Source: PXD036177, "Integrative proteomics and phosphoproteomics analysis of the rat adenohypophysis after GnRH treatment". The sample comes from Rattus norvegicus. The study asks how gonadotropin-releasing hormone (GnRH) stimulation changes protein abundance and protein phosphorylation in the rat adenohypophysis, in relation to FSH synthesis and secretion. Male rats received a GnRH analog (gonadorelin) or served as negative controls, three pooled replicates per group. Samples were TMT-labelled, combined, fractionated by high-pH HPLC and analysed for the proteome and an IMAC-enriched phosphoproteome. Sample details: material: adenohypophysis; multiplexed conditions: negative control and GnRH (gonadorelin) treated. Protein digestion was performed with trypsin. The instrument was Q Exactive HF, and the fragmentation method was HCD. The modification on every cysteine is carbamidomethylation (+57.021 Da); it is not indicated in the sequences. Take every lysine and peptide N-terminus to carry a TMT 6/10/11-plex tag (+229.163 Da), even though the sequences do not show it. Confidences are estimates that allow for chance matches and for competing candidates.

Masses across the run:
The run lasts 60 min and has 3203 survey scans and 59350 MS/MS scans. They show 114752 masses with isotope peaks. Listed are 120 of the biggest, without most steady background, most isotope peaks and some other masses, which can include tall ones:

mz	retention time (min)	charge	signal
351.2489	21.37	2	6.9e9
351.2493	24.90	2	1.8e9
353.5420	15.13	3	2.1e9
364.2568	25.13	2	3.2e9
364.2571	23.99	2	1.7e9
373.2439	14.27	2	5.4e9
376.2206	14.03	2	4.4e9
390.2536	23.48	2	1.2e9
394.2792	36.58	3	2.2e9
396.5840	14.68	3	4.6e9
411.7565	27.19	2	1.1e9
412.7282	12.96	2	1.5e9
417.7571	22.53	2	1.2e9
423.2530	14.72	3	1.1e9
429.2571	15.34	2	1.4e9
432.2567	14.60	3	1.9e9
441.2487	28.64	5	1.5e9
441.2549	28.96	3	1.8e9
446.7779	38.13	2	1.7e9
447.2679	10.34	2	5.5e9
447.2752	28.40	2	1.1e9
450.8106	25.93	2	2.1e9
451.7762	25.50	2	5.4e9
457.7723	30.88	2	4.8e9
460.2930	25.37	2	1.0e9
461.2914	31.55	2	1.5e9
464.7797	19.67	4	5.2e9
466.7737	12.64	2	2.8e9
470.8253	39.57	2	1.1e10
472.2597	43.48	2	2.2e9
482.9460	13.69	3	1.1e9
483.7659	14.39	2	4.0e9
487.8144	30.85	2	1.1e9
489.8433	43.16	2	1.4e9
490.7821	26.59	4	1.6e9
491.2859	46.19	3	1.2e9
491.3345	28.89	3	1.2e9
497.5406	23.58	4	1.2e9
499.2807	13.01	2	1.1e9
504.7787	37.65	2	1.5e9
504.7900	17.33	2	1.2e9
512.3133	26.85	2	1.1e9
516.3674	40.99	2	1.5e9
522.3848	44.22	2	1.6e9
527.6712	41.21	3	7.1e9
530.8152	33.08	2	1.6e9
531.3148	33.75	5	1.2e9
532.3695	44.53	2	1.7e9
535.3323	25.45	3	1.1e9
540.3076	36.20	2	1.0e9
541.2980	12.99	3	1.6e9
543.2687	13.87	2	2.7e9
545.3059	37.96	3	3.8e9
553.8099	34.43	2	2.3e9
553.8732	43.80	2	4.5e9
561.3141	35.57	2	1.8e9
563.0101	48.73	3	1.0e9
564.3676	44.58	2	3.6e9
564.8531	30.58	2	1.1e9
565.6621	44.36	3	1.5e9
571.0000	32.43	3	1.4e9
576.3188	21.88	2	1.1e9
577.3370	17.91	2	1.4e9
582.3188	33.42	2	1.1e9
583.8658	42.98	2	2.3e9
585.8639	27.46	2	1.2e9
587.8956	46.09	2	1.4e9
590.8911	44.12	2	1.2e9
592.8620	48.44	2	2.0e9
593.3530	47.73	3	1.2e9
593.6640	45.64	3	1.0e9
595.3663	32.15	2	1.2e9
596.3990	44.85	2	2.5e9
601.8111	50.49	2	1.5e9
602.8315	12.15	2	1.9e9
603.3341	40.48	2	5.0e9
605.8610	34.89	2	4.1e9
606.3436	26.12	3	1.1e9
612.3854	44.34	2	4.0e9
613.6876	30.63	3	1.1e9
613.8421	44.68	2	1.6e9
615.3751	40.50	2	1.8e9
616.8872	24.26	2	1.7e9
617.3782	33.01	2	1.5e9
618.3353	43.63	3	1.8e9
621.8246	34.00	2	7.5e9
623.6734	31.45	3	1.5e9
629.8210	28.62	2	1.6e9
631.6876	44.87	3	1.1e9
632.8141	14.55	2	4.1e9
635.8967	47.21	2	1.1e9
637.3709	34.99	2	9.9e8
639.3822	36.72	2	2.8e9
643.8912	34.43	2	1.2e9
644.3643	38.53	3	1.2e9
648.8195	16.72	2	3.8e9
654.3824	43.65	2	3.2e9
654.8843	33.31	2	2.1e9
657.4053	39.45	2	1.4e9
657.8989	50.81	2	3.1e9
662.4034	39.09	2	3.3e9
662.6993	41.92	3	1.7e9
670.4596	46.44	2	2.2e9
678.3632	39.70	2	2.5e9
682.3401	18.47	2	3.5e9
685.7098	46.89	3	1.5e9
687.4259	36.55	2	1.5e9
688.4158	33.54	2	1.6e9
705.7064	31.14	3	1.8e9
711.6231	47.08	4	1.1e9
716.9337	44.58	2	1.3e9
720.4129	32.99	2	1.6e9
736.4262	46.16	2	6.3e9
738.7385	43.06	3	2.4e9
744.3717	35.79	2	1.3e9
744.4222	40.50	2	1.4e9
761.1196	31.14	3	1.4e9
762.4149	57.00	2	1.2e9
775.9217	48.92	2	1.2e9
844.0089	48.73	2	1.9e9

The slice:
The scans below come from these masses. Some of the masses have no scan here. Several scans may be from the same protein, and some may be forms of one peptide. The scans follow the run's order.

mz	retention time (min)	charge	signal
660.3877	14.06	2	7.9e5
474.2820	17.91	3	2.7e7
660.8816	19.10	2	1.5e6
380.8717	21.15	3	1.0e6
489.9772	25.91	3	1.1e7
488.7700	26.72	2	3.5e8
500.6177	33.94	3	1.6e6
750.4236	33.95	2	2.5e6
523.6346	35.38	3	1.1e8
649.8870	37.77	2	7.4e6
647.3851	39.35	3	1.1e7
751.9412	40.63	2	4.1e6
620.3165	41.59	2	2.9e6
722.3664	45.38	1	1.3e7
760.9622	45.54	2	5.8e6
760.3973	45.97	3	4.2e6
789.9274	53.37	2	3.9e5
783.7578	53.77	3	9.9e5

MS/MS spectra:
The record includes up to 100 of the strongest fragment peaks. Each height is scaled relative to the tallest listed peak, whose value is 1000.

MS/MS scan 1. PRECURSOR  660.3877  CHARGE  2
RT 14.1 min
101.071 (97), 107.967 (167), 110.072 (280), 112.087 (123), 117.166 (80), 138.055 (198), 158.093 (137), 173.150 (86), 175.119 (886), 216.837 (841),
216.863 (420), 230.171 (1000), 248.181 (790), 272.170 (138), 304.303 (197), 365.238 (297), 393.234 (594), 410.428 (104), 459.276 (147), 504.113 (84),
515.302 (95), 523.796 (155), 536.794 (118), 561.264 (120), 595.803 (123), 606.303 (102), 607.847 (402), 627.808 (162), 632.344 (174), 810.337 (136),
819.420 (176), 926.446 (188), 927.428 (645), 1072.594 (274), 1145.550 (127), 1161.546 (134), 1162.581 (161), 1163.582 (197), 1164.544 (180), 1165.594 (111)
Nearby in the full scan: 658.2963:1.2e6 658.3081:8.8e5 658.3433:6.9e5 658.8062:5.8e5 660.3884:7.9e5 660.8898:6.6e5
Peak assignments: none made
Ranked matches: none found

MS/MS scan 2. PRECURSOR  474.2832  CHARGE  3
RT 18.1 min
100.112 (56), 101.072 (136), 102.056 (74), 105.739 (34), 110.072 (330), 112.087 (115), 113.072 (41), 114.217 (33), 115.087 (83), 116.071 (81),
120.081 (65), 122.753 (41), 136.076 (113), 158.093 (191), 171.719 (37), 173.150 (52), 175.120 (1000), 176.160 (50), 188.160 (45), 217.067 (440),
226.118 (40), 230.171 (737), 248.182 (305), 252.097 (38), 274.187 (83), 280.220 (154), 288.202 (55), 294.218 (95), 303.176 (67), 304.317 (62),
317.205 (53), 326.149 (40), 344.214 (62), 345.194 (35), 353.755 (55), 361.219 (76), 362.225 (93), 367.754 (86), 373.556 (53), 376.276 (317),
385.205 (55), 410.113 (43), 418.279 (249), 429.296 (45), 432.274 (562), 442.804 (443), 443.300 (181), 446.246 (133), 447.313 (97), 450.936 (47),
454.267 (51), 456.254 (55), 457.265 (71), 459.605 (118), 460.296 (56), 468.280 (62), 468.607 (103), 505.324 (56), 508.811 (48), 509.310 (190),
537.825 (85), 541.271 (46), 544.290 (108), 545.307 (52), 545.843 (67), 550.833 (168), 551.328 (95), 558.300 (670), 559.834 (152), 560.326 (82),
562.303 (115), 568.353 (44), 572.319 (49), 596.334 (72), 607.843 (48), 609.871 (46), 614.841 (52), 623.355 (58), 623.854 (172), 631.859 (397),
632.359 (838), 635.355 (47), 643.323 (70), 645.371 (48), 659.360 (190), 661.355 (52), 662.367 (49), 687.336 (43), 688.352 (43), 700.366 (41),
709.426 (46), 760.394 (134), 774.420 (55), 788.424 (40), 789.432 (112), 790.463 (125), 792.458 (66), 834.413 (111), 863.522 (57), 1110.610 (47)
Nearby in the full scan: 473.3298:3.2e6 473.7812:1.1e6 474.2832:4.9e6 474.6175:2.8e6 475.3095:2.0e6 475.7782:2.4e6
Peak assignments: [(175.120, "y1"), (303.176, "y2"), (558.300, "y5"), (687.336, "y6"), (834.413, "y7"), (294.218, "b1^2+"), (367.754, "b2^2+"), (863.522, "b3"), (432.274, "b3^2+"), (509.310, "b5^2+"), (559.834, "b6^2+"), (623.854, "b7^2+"), (158.093, "y1-NH3"), (541.271, "y5-NH3"), (550.833, "b6-H2O^2+"), (551.328, "b6-NH3^2+"), (468.280, "parent-H2O^3+"), (468.607, "parent-NH3^3+"), (101.072, "immonium Q"), (102.056, "immonium E"), (112.087, "immonium R-NH3"), (120.081, "immonium F"), (230.171, "tag ion")]
Ranked matches:
  KFEPGTQR (firm)

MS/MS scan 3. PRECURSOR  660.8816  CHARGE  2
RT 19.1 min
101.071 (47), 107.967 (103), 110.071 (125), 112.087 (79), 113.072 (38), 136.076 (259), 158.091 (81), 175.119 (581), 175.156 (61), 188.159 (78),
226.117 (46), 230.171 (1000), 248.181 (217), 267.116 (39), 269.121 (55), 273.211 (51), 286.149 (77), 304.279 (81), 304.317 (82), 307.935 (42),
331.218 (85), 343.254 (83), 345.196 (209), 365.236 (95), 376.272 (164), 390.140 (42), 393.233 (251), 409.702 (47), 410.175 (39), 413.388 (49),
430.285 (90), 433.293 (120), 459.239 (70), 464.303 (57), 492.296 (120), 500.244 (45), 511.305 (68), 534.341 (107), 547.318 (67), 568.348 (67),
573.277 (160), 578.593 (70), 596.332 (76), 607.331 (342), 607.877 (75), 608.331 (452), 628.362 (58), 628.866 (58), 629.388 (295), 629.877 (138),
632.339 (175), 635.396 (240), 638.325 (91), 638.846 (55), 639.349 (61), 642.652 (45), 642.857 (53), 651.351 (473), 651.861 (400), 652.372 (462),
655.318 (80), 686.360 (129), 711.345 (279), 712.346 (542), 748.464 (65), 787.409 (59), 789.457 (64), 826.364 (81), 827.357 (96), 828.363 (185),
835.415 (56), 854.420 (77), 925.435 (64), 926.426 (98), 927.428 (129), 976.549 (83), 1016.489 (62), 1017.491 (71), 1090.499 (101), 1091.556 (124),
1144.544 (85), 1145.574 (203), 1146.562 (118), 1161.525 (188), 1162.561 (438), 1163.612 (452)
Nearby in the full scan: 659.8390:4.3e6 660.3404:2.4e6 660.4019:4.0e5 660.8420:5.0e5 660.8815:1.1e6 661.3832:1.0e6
Peak assignments: [(376.272, "y1"), (433.293, "y2"), (534.341, "y3"), (635.396, "y4"), (748.464, "y5"), (976.549, "y7"), (345.196, "b1"), (459.239, "b2"), (573.277, "b3"), (686.360, "b4"), (787.409, "b5"), (651.861, "parent-H2O^2+")]
Ranked matches:
  DNNLTTGK (tentative)
  DNNITTGK (tentative)
The I/L forms fit the peaks equally well.

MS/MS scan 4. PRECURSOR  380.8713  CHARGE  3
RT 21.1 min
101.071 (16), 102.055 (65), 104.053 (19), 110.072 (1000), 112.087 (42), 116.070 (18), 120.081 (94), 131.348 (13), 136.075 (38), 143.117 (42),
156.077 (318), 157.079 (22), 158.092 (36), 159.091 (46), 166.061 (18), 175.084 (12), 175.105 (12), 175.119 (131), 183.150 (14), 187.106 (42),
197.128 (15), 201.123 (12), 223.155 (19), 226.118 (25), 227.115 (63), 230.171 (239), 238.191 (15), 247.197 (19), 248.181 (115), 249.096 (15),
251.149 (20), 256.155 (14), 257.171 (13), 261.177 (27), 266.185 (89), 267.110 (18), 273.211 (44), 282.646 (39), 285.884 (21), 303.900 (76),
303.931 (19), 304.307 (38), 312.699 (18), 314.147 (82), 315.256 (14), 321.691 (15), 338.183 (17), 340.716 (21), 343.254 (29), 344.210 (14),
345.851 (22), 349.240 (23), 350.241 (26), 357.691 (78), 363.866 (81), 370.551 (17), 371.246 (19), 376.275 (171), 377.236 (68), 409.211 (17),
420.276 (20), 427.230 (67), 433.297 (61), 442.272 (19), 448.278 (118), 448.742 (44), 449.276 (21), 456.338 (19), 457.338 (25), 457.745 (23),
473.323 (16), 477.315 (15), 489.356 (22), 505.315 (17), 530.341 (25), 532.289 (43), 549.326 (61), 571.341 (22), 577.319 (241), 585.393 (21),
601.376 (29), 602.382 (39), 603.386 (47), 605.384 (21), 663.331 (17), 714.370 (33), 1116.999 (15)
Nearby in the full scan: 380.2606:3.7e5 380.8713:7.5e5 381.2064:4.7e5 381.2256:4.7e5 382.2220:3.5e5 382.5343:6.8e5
Peak assignments: [(156.077, "y1"), (227.115, "y2"), (314.147, "y3"), (427.230, "y4"), (282.646, "y5^2+"), (377.236, "b1"), (448.278, "b2"), (577.319, "b3"), (714.370, "b4"), (357.691, "b4^2+"), (457.745, "b6^2+"), (448.742, "b6-H2O^2+"), (349.240, "a1"), (420.276, "a2"), (549.326, "a3"), (201.123, "internal LS"), (223.155, "internal HL-CO"), (249.096, "internal EH-H2O"), (251.149, "internal HL"), (267.110, "internal EH"), (338.183, "internal HLS"), (102.055, "immonium E"), (110.072, "immonium H"), (120.081, "immonium F"), (230.171, "tag ion"), (157.079, "y1 iso1")]
Ranked matches:
  FAEHLSAH (firm)

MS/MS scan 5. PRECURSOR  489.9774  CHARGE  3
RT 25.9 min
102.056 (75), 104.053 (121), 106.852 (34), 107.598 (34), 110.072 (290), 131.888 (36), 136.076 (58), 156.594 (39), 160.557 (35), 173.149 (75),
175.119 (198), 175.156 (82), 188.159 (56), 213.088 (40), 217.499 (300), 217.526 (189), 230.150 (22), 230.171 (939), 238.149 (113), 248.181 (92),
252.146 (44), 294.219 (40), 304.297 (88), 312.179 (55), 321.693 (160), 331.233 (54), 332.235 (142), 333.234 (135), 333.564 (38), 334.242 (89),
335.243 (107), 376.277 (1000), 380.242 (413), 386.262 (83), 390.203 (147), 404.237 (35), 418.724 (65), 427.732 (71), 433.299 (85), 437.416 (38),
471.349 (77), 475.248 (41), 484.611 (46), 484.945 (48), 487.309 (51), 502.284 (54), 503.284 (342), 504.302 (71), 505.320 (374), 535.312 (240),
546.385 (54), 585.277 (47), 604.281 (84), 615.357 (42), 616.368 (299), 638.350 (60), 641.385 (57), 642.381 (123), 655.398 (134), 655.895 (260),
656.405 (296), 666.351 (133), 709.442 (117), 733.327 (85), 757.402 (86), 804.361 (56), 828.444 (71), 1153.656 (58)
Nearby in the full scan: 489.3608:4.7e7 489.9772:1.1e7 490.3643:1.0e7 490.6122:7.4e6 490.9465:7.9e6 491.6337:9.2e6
Peak assignments: [(376.277, "y1"), (433.299, "y2"), (546.385, "y3"), (709.442, "y4"), (294.219, "b1^2+"), (380.242, "b3^2+"), (136.076, "immonium Y"), (230.171, "tag ion")]
Ranked matches:
  KGDYLGK (fair)
Likely also present: TFGMAEEYHR (3+, m/z 490.57): y1 175.119, y2 312.179, b3 535.312, y4 604.281, b4 666.351, y5 733.327, y6 804.361

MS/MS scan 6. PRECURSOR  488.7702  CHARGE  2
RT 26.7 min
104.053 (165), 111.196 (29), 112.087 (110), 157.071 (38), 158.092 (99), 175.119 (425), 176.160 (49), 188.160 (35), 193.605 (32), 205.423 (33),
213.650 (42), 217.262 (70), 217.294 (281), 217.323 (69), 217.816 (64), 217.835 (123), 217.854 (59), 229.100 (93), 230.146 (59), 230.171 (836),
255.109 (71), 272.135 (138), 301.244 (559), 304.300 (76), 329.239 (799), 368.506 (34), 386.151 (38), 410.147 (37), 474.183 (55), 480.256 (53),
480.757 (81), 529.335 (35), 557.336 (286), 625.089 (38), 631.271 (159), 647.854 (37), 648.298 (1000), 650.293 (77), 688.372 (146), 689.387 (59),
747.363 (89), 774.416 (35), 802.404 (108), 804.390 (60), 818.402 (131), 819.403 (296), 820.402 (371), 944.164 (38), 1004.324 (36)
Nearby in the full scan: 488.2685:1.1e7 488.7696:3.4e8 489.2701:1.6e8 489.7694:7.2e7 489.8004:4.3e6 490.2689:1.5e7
Peak assignments: none made
Ranked matches: no confident match

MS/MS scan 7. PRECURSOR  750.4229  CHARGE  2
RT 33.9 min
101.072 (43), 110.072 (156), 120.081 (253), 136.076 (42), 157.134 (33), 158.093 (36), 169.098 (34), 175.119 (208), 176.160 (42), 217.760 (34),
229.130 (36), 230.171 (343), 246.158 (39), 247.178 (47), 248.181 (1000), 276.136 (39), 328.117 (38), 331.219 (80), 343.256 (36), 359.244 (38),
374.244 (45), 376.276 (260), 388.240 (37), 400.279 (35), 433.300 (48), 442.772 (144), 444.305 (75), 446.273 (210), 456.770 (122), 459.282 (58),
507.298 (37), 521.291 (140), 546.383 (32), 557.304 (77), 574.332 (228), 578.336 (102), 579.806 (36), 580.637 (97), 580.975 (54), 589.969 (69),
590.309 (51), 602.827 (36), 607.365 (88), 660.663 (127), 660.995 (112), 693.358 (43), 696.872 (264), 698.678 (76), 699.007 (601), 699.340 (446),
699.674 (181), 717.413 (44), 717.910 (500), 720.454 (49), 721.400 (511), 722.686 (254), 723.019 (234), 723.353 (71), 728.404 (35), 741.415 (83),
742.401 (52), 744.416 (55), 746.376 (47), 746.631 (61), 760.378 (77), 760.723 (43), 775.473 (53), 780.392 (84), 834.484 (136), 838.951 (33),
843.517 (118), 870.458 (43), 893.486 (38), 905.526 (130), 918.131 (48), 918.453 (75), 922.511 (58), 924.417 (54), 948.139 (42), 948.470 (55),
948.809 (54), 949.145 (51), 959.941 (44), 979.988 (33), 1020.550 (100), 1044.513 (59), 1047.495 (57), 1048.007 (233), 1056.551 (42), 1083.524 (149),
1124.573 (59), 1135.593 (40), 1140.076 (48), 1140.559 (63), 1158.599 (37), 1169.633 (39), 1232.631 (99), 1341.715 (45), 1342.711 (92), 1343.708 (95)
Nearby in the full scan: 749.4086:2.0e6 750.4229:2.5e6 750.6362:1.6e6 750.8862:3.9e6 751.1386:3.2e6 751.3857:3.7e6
Peak assignments: [(376.276, "y1"), (578.336, "y3"), (693.358, "y4"), (780.392, "y5"), (893.486, "y6"), (1056.551, "y7"), (1169.633, "y8"), (331.219, "b1"), (444.305, "b2"), (607.365, "b3"), (720.454, "b4"), (922.511, "b6"), (1124.573, "b8"), (359.244, "y1-NH3"), (741.415, "parent-H2O^2+"), (136.076, "immonium Y"), (230.171, "tag ion")]
Ranked matches:
  TLYISDSDK (good)

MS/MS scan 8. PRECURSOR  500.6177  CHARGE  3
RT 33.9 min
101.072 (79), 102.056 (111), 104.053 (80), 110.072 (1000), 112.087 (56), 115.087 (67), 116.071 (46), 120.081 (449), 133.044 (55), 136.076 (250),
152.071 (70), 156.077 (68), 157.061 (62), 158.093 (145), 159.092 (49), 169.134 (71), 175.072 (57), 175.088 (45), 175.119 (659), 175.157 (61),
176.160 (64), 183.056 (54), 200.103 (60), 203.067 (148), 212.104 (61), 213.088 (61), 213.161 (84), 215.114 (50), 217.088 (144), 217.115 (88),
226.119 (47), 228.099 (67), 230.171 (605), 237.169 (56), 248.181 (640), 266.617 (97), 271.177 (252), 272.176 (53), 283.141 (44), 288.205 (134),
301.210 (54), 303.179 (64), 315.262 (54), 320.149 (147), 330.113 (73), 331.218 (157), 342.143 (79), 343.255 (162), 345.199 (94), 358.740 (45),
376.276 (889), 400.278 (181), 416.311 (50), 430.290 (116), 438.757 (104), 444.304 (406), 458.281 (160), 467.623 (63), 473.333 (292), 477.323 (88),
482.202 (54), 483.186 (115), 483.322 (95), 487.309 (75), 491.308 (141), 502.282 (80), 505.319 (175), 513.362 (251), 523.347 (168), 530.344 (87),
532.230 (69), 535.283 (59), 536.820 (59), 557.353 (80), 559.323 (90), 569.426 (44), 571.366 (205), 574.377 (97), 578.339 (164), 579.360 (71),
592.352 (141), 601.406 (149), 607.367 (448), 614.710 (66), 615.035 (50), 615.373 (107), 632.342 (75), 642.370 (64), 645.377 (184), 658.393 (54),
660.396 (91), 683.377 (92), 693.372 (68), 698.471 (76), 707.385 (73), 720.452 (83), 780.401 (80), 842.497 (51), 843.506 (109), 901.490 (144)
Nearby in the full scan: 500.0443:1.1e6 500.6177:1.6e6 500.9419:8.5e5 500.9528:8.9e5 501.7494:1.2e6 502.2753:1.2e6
Same neutral mass as scan 7, at another charge and at about the same time. Shared peaks include that scan's b1, b2, b3, b4, y1, y3, y4 and y5.
Peak assignments: [(376.276, "y1"), (491.308, "y2"), (578.339, "y3"), (693.372, "y4"), (780.401, "y5"), (331.218, "b1"), (444.304, "b2"), (607.367, "b3"), (720.452, "b4"), (416.311, "a2"), (136.076, "immonium Y"), (230.171, "tag ion")]
Ranked matches:
  TLYISDSDK (firm)

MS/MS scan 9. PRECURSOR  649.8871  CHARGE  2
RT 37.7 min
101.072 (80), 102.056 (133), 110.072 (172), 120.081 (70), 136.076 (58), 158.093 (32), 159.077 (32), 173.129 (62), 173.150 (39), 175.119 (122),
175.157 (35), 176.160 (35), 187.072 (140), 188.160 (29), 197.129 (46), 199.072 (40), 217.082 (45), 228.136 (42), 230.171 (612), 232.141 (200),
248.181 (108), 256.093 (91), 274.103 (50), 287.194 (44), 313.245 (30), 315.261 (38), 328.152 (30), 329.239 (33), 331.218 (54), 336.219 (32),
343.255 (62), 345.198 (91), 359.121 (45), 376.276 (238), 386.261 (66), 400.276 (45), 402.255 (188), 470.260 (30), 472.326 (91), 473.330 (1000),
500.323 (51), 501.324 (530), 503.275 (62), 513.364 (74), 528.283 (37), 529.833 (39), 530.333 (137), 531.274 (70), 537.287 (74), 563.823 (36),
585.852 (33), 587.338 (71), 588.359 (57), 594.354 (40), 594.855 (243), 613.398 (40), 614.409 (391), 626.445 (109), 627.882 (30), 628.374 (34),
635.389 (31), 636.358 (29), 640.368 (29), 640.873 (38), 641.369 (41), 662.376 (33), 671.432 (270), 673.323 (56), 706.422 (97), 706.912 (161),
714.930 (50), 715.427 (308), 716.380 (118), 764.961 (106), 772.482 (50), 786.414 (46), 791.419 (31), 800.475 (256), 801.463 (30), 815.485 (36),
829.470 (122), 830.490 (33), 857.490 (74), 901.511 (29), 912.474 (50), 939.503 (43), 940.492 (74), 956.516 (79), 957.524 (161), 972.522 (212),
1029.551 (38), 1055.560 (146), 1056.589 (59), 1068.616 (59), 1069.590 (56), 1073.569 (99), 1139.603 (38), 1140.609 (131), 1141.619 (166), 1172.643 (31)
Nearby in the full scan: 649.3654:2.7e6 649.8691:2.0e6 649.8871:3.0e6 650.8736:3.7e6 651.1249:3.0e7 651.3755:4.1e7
Peak assignments: [(175.119, "y1"), (232.141, "y2"), (673.323, "y6"), (786.414, "y7"), (956.516, "y9"), (343.255, "b1"), (400.276, "b2"), (513.364, "b3"), (626.445, "b4"), (158.093, "y1-NH3"), (315.261, "a1"), (641.369, "parent-NH3^2+"), (102.056, "immonium E"), (230.171, "tag ion")]
Ranked matches:
  LGIIPNTEGR (good)
Likely also present: GVFEEMK (2+, m/z 649.37): y1 376.276, b2 386.261, y3 636.358, b4 662.376, b5 791.419, y5 912.474

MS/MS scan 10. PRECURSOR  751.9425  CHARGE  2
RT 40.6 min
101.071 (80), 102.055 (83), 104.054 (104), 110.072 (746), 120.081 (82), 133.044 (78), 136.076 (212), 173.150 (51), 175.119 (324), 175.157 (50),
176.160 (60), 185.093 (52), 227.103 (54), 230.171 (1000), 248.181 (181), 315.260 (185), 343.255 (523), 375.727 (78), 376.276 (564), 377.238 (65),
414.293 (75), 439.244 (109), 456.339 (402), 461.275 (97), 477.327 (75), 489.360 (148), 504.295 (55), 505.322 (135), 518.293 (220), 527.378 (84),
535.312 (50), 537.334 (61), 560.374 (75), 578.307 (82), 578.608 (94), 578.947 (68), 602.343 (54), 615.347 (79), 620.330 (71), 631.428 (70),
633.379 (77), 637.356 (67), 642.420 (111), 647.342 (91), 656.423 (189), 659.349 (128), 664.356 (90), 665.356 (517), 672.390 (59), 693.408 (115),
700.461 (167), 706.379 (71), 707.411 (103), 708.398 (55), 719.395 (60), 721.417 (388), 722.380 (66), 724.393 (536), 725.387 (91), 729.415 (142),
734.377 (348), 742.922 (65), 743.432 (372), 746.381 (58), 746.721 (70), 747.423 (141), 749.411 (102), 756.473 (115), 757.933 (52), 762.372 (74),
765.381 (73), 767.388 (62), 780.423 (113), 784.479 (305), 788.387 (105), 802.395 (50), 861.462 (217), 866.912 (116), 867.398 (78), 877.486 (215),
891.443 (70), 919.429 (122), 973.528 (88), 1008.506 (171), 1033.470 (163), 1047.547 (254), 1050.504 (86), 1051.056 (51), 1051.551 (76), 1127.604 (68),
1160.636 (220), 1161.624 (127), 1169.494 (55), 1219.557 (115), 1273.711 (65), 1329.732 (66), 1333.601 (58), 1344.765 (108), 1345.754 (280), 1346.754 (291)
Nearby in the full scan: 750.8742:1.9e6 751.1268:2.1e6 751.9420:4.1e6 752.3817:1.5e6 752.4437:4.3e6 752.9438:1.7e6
Peak assignments: [(376.276, "y1"), (505.322, "y2"), (633.379, "y3"), (747.423, "y4"), (861.462, "y5"), (1047.547, "y6"), (1160.636, "y7"), (343.255, "b1"), (456.339, "b2"), (642.420, "b3"), (756.473, "b4"), (1127.604, "b7"), (729.415, "y4-H2O"), (315.260, "a1"), (743.432, "parent-NH3^2+"), (101.071, "immonium Q"), (102.055, "immonium E"), (230.171, "tag ion")]
Ranked matches:
  LLWNNQEK (firm)
Likely also present: LALEQHNWNMEAAVQDR (3+, m/z 752.05): y1 175.119, b2 414.293, b3 527.378, b4 656.423, y6 659.349, b5 784.479, y7 788.387, y8 919.429, y9 1033.470, y10 1219.557, y11 1333.601

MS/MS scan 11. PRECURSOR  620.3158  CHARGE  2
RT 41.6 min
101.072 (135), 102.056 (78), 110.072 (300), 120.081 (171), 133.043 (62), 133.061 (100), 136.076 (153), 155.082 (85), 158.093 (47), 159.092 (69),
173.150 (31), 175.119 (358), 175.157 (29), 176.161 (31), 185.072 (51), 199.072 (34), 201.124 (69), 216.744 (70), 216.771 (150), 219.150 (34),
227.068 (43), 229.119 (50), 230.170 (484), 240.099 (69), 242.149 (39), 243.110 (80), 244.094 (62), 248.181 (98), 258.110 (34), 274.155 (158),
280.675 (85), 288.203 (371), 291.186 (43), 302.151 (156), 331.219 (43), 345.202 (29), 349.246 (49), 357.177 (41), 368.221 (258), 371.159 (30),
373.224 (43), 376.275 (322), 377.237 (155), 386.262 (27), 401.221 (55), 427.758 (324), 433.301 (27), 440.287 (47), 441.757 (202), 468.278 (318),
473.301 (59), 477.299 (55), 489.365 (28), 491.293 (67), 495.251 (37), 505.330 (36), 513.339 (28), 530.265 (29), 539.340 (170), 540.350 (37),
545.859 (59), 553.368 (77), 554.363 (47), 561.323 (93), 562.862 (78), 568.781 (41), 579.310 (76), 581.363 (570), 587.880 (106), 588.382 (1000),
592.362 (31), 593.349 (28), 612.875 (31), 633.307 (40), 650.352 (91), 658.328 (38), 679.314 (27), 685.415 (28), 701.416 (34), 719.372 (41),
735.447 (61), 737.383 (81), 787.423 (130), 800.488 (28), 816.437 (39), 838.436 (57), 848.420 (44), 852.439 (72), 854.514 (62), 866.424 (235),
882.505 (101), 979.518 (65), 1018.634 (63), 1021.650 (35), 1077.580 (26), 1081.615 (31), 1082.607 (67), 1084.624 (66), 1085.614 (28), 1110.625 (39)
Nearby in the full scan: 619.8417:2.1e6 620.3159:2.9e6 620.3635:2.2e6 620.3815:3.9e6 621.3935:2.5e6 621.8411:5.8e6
Peak assignments: none made
Ranked matches: unidentified

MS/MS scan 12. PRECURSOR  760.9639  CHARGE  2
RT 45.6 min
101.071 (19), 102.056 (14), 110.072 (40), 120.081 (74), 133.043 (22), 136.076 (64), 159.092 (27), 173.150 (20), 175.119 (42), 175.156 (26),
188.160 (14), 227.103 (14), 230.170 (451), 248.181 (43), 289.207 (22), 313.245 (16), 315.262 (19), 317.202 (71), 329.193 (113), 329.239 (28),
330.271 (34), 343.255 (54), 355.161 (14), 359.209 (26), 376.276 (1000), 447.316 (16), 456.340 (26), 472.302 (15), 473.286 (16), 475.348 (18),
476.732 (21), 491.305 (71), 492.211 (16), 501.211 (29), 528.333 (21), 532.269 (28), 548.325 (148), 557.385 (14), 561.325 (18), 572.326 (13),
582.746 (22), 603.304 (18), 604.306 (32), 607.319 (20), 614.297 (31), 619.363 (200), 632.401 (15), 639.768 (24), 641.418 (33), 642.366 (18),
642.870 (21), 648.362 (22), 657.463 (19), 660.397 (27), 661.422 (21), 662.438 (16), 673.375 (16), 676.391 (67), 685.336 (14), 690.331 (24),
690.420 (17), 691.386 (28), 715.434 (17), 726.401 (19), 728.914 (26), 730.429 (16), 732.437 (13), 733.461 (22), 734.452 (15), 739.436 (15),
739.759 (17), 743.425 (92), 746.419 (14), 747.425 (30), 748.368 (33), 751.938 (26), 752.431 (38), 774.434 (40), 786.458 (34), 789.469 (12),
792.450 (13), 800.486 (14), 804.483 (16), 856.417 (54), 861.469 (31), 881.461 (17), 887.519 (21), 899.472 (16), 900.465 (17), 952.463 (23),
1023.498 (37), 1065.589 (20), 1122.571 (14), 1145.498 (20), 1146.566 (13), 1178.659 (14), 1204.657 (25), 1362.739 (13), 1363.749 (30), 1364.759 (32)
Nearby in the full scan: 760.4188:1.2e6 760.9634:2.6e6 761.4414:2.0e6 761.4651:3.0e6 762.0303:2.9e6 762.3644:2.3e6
Peak assignments: [(376.276, "y1"), (619.363, "y3"), (732.437, "y4"), (1065.589, "y7"), (1178.659, "y8"), (343.255, "b1"), (456.340, "b2"), (557.385, "b3"), (789.469, "b5"), (315.262, "a1"), (102.056, "immonium E"), (230.170, "tag ion")]
Ranked matches:
  LITMTINEK (good)

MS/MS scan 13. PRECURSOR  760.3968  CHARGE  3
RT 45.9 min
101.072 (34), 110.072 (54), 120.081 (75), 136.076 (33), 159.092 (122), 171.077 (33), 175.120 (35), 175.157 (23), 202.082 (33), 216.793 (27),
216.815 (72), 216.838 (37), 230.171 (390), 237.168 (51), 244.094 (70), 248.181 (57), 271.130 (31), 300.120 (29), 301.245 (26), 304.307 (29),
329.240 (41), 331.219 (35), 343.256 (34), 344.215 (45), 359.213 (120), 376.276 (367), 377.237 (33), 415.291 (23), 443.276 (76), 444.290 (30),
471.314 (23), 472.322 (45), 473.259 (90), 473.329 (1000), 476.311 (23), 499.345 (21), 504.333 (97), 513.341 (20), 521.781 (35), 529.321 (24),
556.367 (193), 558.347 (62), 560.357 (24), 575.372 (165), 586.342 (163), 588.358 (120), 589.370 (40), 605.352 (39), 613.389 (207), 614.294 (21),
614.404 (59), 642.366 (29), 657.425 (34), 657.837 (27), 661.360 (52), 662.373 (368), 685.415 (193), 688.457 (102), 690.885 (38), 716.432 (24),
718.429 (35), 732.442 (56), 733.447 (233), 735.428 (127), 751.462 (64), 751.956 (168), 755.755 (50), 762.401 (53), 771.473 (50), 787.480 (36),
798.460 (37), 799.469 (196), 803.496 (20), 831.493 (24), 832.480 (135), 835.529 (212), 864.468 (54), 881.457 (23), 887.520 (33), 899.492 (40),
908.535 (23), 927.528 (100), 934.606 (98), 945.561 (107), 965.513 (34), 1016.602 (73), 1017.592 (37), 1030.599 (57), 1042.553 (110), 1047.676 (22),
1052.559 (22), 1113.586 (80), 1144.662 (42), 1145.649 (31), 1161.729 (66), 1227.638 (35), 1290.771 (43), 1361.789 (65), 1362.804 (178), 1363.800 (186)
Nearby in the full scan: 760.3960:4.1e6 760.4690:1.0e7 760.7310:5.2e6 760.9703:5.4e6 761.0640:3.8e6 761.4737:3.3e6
Peak assignments: [(376.276, "y1"), (473.329, "y2"), (237.168, "y2^2+"), (588.358, "y3"), (735.428, "y4"), (864.468, "y5"), (965.513, "y6"), (1052.559, "y7"), (344.215, "b1"), (556.367, "b3"), (613.389, "b4"), (799.469, "b5"), (927.528, "b6"), (1042.553, "b7"), (1113.586, "b8"), (1227.638, "b9"), (359.213, "y4-H2O^2+"), (415.291, "a2"), (771.473, "a5"), (101.072, "immonium Q"), (120.081, "immonium F"), (159.092, "immonium W"), (230.171, "tag ion")]
Ranked matches:
  NVLGWQDANSTEFDPK (firm)
Likely also present: ENLVFLAQK (2+, m/z 760.47): b2 473.259, y2 504.333, y3 575.372, b3 586.342, y4 688.457, b5 832.480, y5 835.529, b6 945.561, b7 1016.602, y7 1047.676, b8 1144.662, y8 1161.729

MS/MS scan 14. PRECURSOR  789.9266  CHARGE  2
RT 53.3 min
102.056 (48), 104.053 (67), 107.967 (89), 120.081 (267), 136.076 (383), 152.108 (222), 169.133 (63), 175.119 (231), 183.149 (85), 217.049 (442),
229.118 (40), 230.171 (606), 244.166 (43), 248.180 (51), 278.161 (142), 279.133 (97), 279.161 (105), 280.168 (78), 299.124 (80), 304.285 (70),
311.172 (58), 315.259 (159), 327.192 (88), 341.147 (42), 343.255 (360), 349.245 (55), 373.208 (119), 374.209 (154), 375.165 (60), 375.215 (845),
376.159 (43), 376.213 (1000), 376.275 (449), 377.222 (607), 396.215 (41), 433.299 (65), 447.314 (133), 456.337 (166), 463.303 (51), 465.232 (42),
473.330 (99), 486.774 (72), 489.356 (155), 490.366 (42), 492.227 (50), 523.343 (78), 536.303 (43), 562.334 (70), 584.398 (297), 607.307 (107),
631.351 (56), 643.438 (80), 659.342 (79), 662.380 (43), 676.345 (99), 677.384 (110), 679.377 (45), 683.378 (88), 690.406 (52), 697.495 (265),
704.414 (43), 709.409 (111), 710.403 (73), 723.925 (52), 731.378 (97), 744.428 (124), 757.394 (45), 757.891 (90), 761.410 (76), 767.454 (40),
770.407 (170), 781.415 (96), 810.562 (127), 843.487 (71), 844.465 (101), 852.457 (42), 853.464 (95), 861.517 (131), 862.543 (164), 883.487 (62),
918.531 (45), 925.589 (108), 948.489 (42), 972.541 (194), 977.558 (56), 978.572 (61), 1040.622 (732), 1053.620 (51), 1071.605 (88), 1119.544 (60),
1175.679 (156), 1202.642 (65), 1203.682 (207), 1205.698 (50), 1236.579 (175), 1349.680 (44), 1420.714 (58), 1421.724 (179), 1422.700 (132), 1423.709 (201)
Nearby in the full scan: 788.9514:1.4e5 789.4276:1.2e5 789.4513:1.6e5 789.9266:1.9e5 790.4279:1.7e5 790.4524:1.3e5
Peak assignments: [(175.119, "y1"), (607.307, "y5"), (948.489, "y8"), (1236.579, "y10"), (343.255, "b1"), (631.351, "b3"), (744.428, "b4"), (843.487, "b5"), (972.541, "b6"), (1071.605, "b7"), (1202.642, "b8"), (315.259, "a1"), (781.415, "parent-NH3^2+"), (102.056, "immonium E"), (104.053, "immonium M"), (230.171, "tag ion")]
Ranked matches:
  LCQLVEVMMAR (good)

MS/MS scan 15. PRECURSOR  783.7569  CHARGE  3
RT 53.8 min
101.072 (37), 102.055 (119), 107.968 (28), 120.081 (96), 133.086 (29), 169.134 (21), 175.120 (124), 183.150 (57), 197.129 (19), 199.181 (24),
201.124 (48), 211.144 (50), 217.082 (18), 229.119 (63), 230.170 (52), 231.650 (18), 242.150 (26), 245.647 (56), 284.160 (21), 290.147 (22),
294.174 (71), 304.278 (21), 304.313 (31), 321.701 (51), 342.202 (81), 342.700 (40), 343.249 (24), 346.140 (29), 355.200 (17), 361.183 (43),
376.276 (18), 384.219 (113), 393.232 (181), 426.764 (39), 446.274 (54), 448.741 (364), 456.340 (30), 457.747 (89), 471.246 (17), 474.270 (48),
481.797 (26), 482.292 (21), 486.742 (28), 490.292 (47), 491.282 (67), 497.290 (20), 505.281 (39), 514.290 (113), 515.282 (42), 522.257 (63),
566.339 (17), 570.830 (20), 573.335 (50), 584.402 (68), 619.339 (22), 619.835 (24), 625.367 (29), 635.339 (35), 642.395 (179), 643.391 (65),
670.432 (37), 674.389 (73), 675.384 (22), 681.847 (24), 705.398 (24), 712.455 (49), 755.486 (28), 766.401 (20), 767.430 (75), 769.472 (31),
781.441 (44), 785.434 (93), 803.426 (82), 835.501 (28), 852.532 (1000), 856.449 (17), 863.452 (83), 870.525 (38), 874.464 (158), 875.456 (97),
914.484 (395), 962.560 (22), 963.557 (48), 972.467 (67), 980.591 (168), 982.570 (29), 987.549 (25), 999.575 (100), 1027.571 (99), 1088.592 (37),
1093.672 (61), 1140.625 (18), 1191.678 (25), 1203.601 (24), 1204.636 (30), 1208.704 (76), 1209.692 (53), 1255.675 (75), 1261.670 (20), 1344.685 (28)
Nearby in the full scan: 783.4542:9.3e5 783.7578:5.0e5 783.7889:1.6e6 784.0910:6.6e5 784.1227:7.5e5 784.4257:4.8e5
Peak assignments: [(175.120, "y1"), (290.147, "y2"), (361.183, "y3"), (474.270, "y4"), (573.335, "y5"), (674.389, "y6"), (803.426, "y7"), (874.464, "y8"), (987.549, "y9"), (1088.592, "y10"), (1203.601, "y11"), (343.249, "b1"), (456.340, "b2"), (584.402, "b3"), (712.455, "b4"), (769.472, "b5"), (870.525, "b6"), (999.575, "b7"), (1261.670, "b9"), (856.449, "y8-H2O"), (1344.685, "b10-H2O"), (101.072, "immonium Q"), (102.055, "immonium E"), (120.081, "immonium F"), (230.170, "tag ion")]
Ranked matches:
  ILQQGTEFDTLAETVLADR (firm)
Likely also present: YPPPTELLDLQPLPVSALR (3+, m/z 783.46): y4 446.274, y6 642.395, y8 852.532, b6 914.484, y9 980.591, b7 1027.571, y10 1093.672, y11 1208.704, b9 1255.675

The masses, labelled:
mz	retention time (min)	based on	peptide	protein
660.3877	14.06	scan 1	unknown	-
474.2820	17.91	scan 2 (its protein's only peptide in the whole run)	KFEPGTQR	MOB1, Mps One Binder kinase activator-like 2B (Yeast) (Predicted), isoform CRA_b (A6K8H7) (rests on one peptide)
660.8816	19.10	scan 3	DNNLTTGK (I or L uncertain)	Ctps1
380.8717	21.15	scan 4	FAEHLSAH	Xpr1
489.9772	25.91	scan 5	KGDYLGK (uncertain)	Ctps1, if the peptide is right
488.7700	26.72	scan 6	unknown	-
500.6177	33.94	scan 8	TLYISDSDK	Rbpj
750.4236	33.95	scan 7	TLYISDSDK	Rbpj
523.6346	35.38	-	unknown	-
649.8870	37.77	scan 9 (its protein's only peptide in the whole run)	LGIIPNTEGR	Fdxr (rests on one peptide)
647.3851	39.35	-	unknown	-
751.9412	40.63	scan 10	LLWNNQEK	Nf1
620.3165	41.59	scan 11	unknown	-
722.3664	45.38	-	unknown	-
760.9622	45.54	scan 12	LITMTINEK	Nf1
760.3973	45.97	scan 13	NVLGWQDANSTEFDPK	Ctps1
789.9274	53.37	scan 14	LCQLVEVMMAR	Nf1
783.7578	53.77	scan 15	ILQQGTEFDTLAETVLADR	Nf1

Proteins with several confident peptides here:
- Scans 3 and 13: 2 peptides of CTP synthase (Ctps1, A0ABK0L143). These scans cover residues 97-104 and 424-439 of its 603 residues. Scan 5 may belong here too.
- Scans 10, 12, 14 and 15: 4 peptides of Neurofibromin (Nf1, P97526). These scans cover residues 1017-1027, 1188-1206, 1491-1498 and 1959-1967 of its 2820 residues.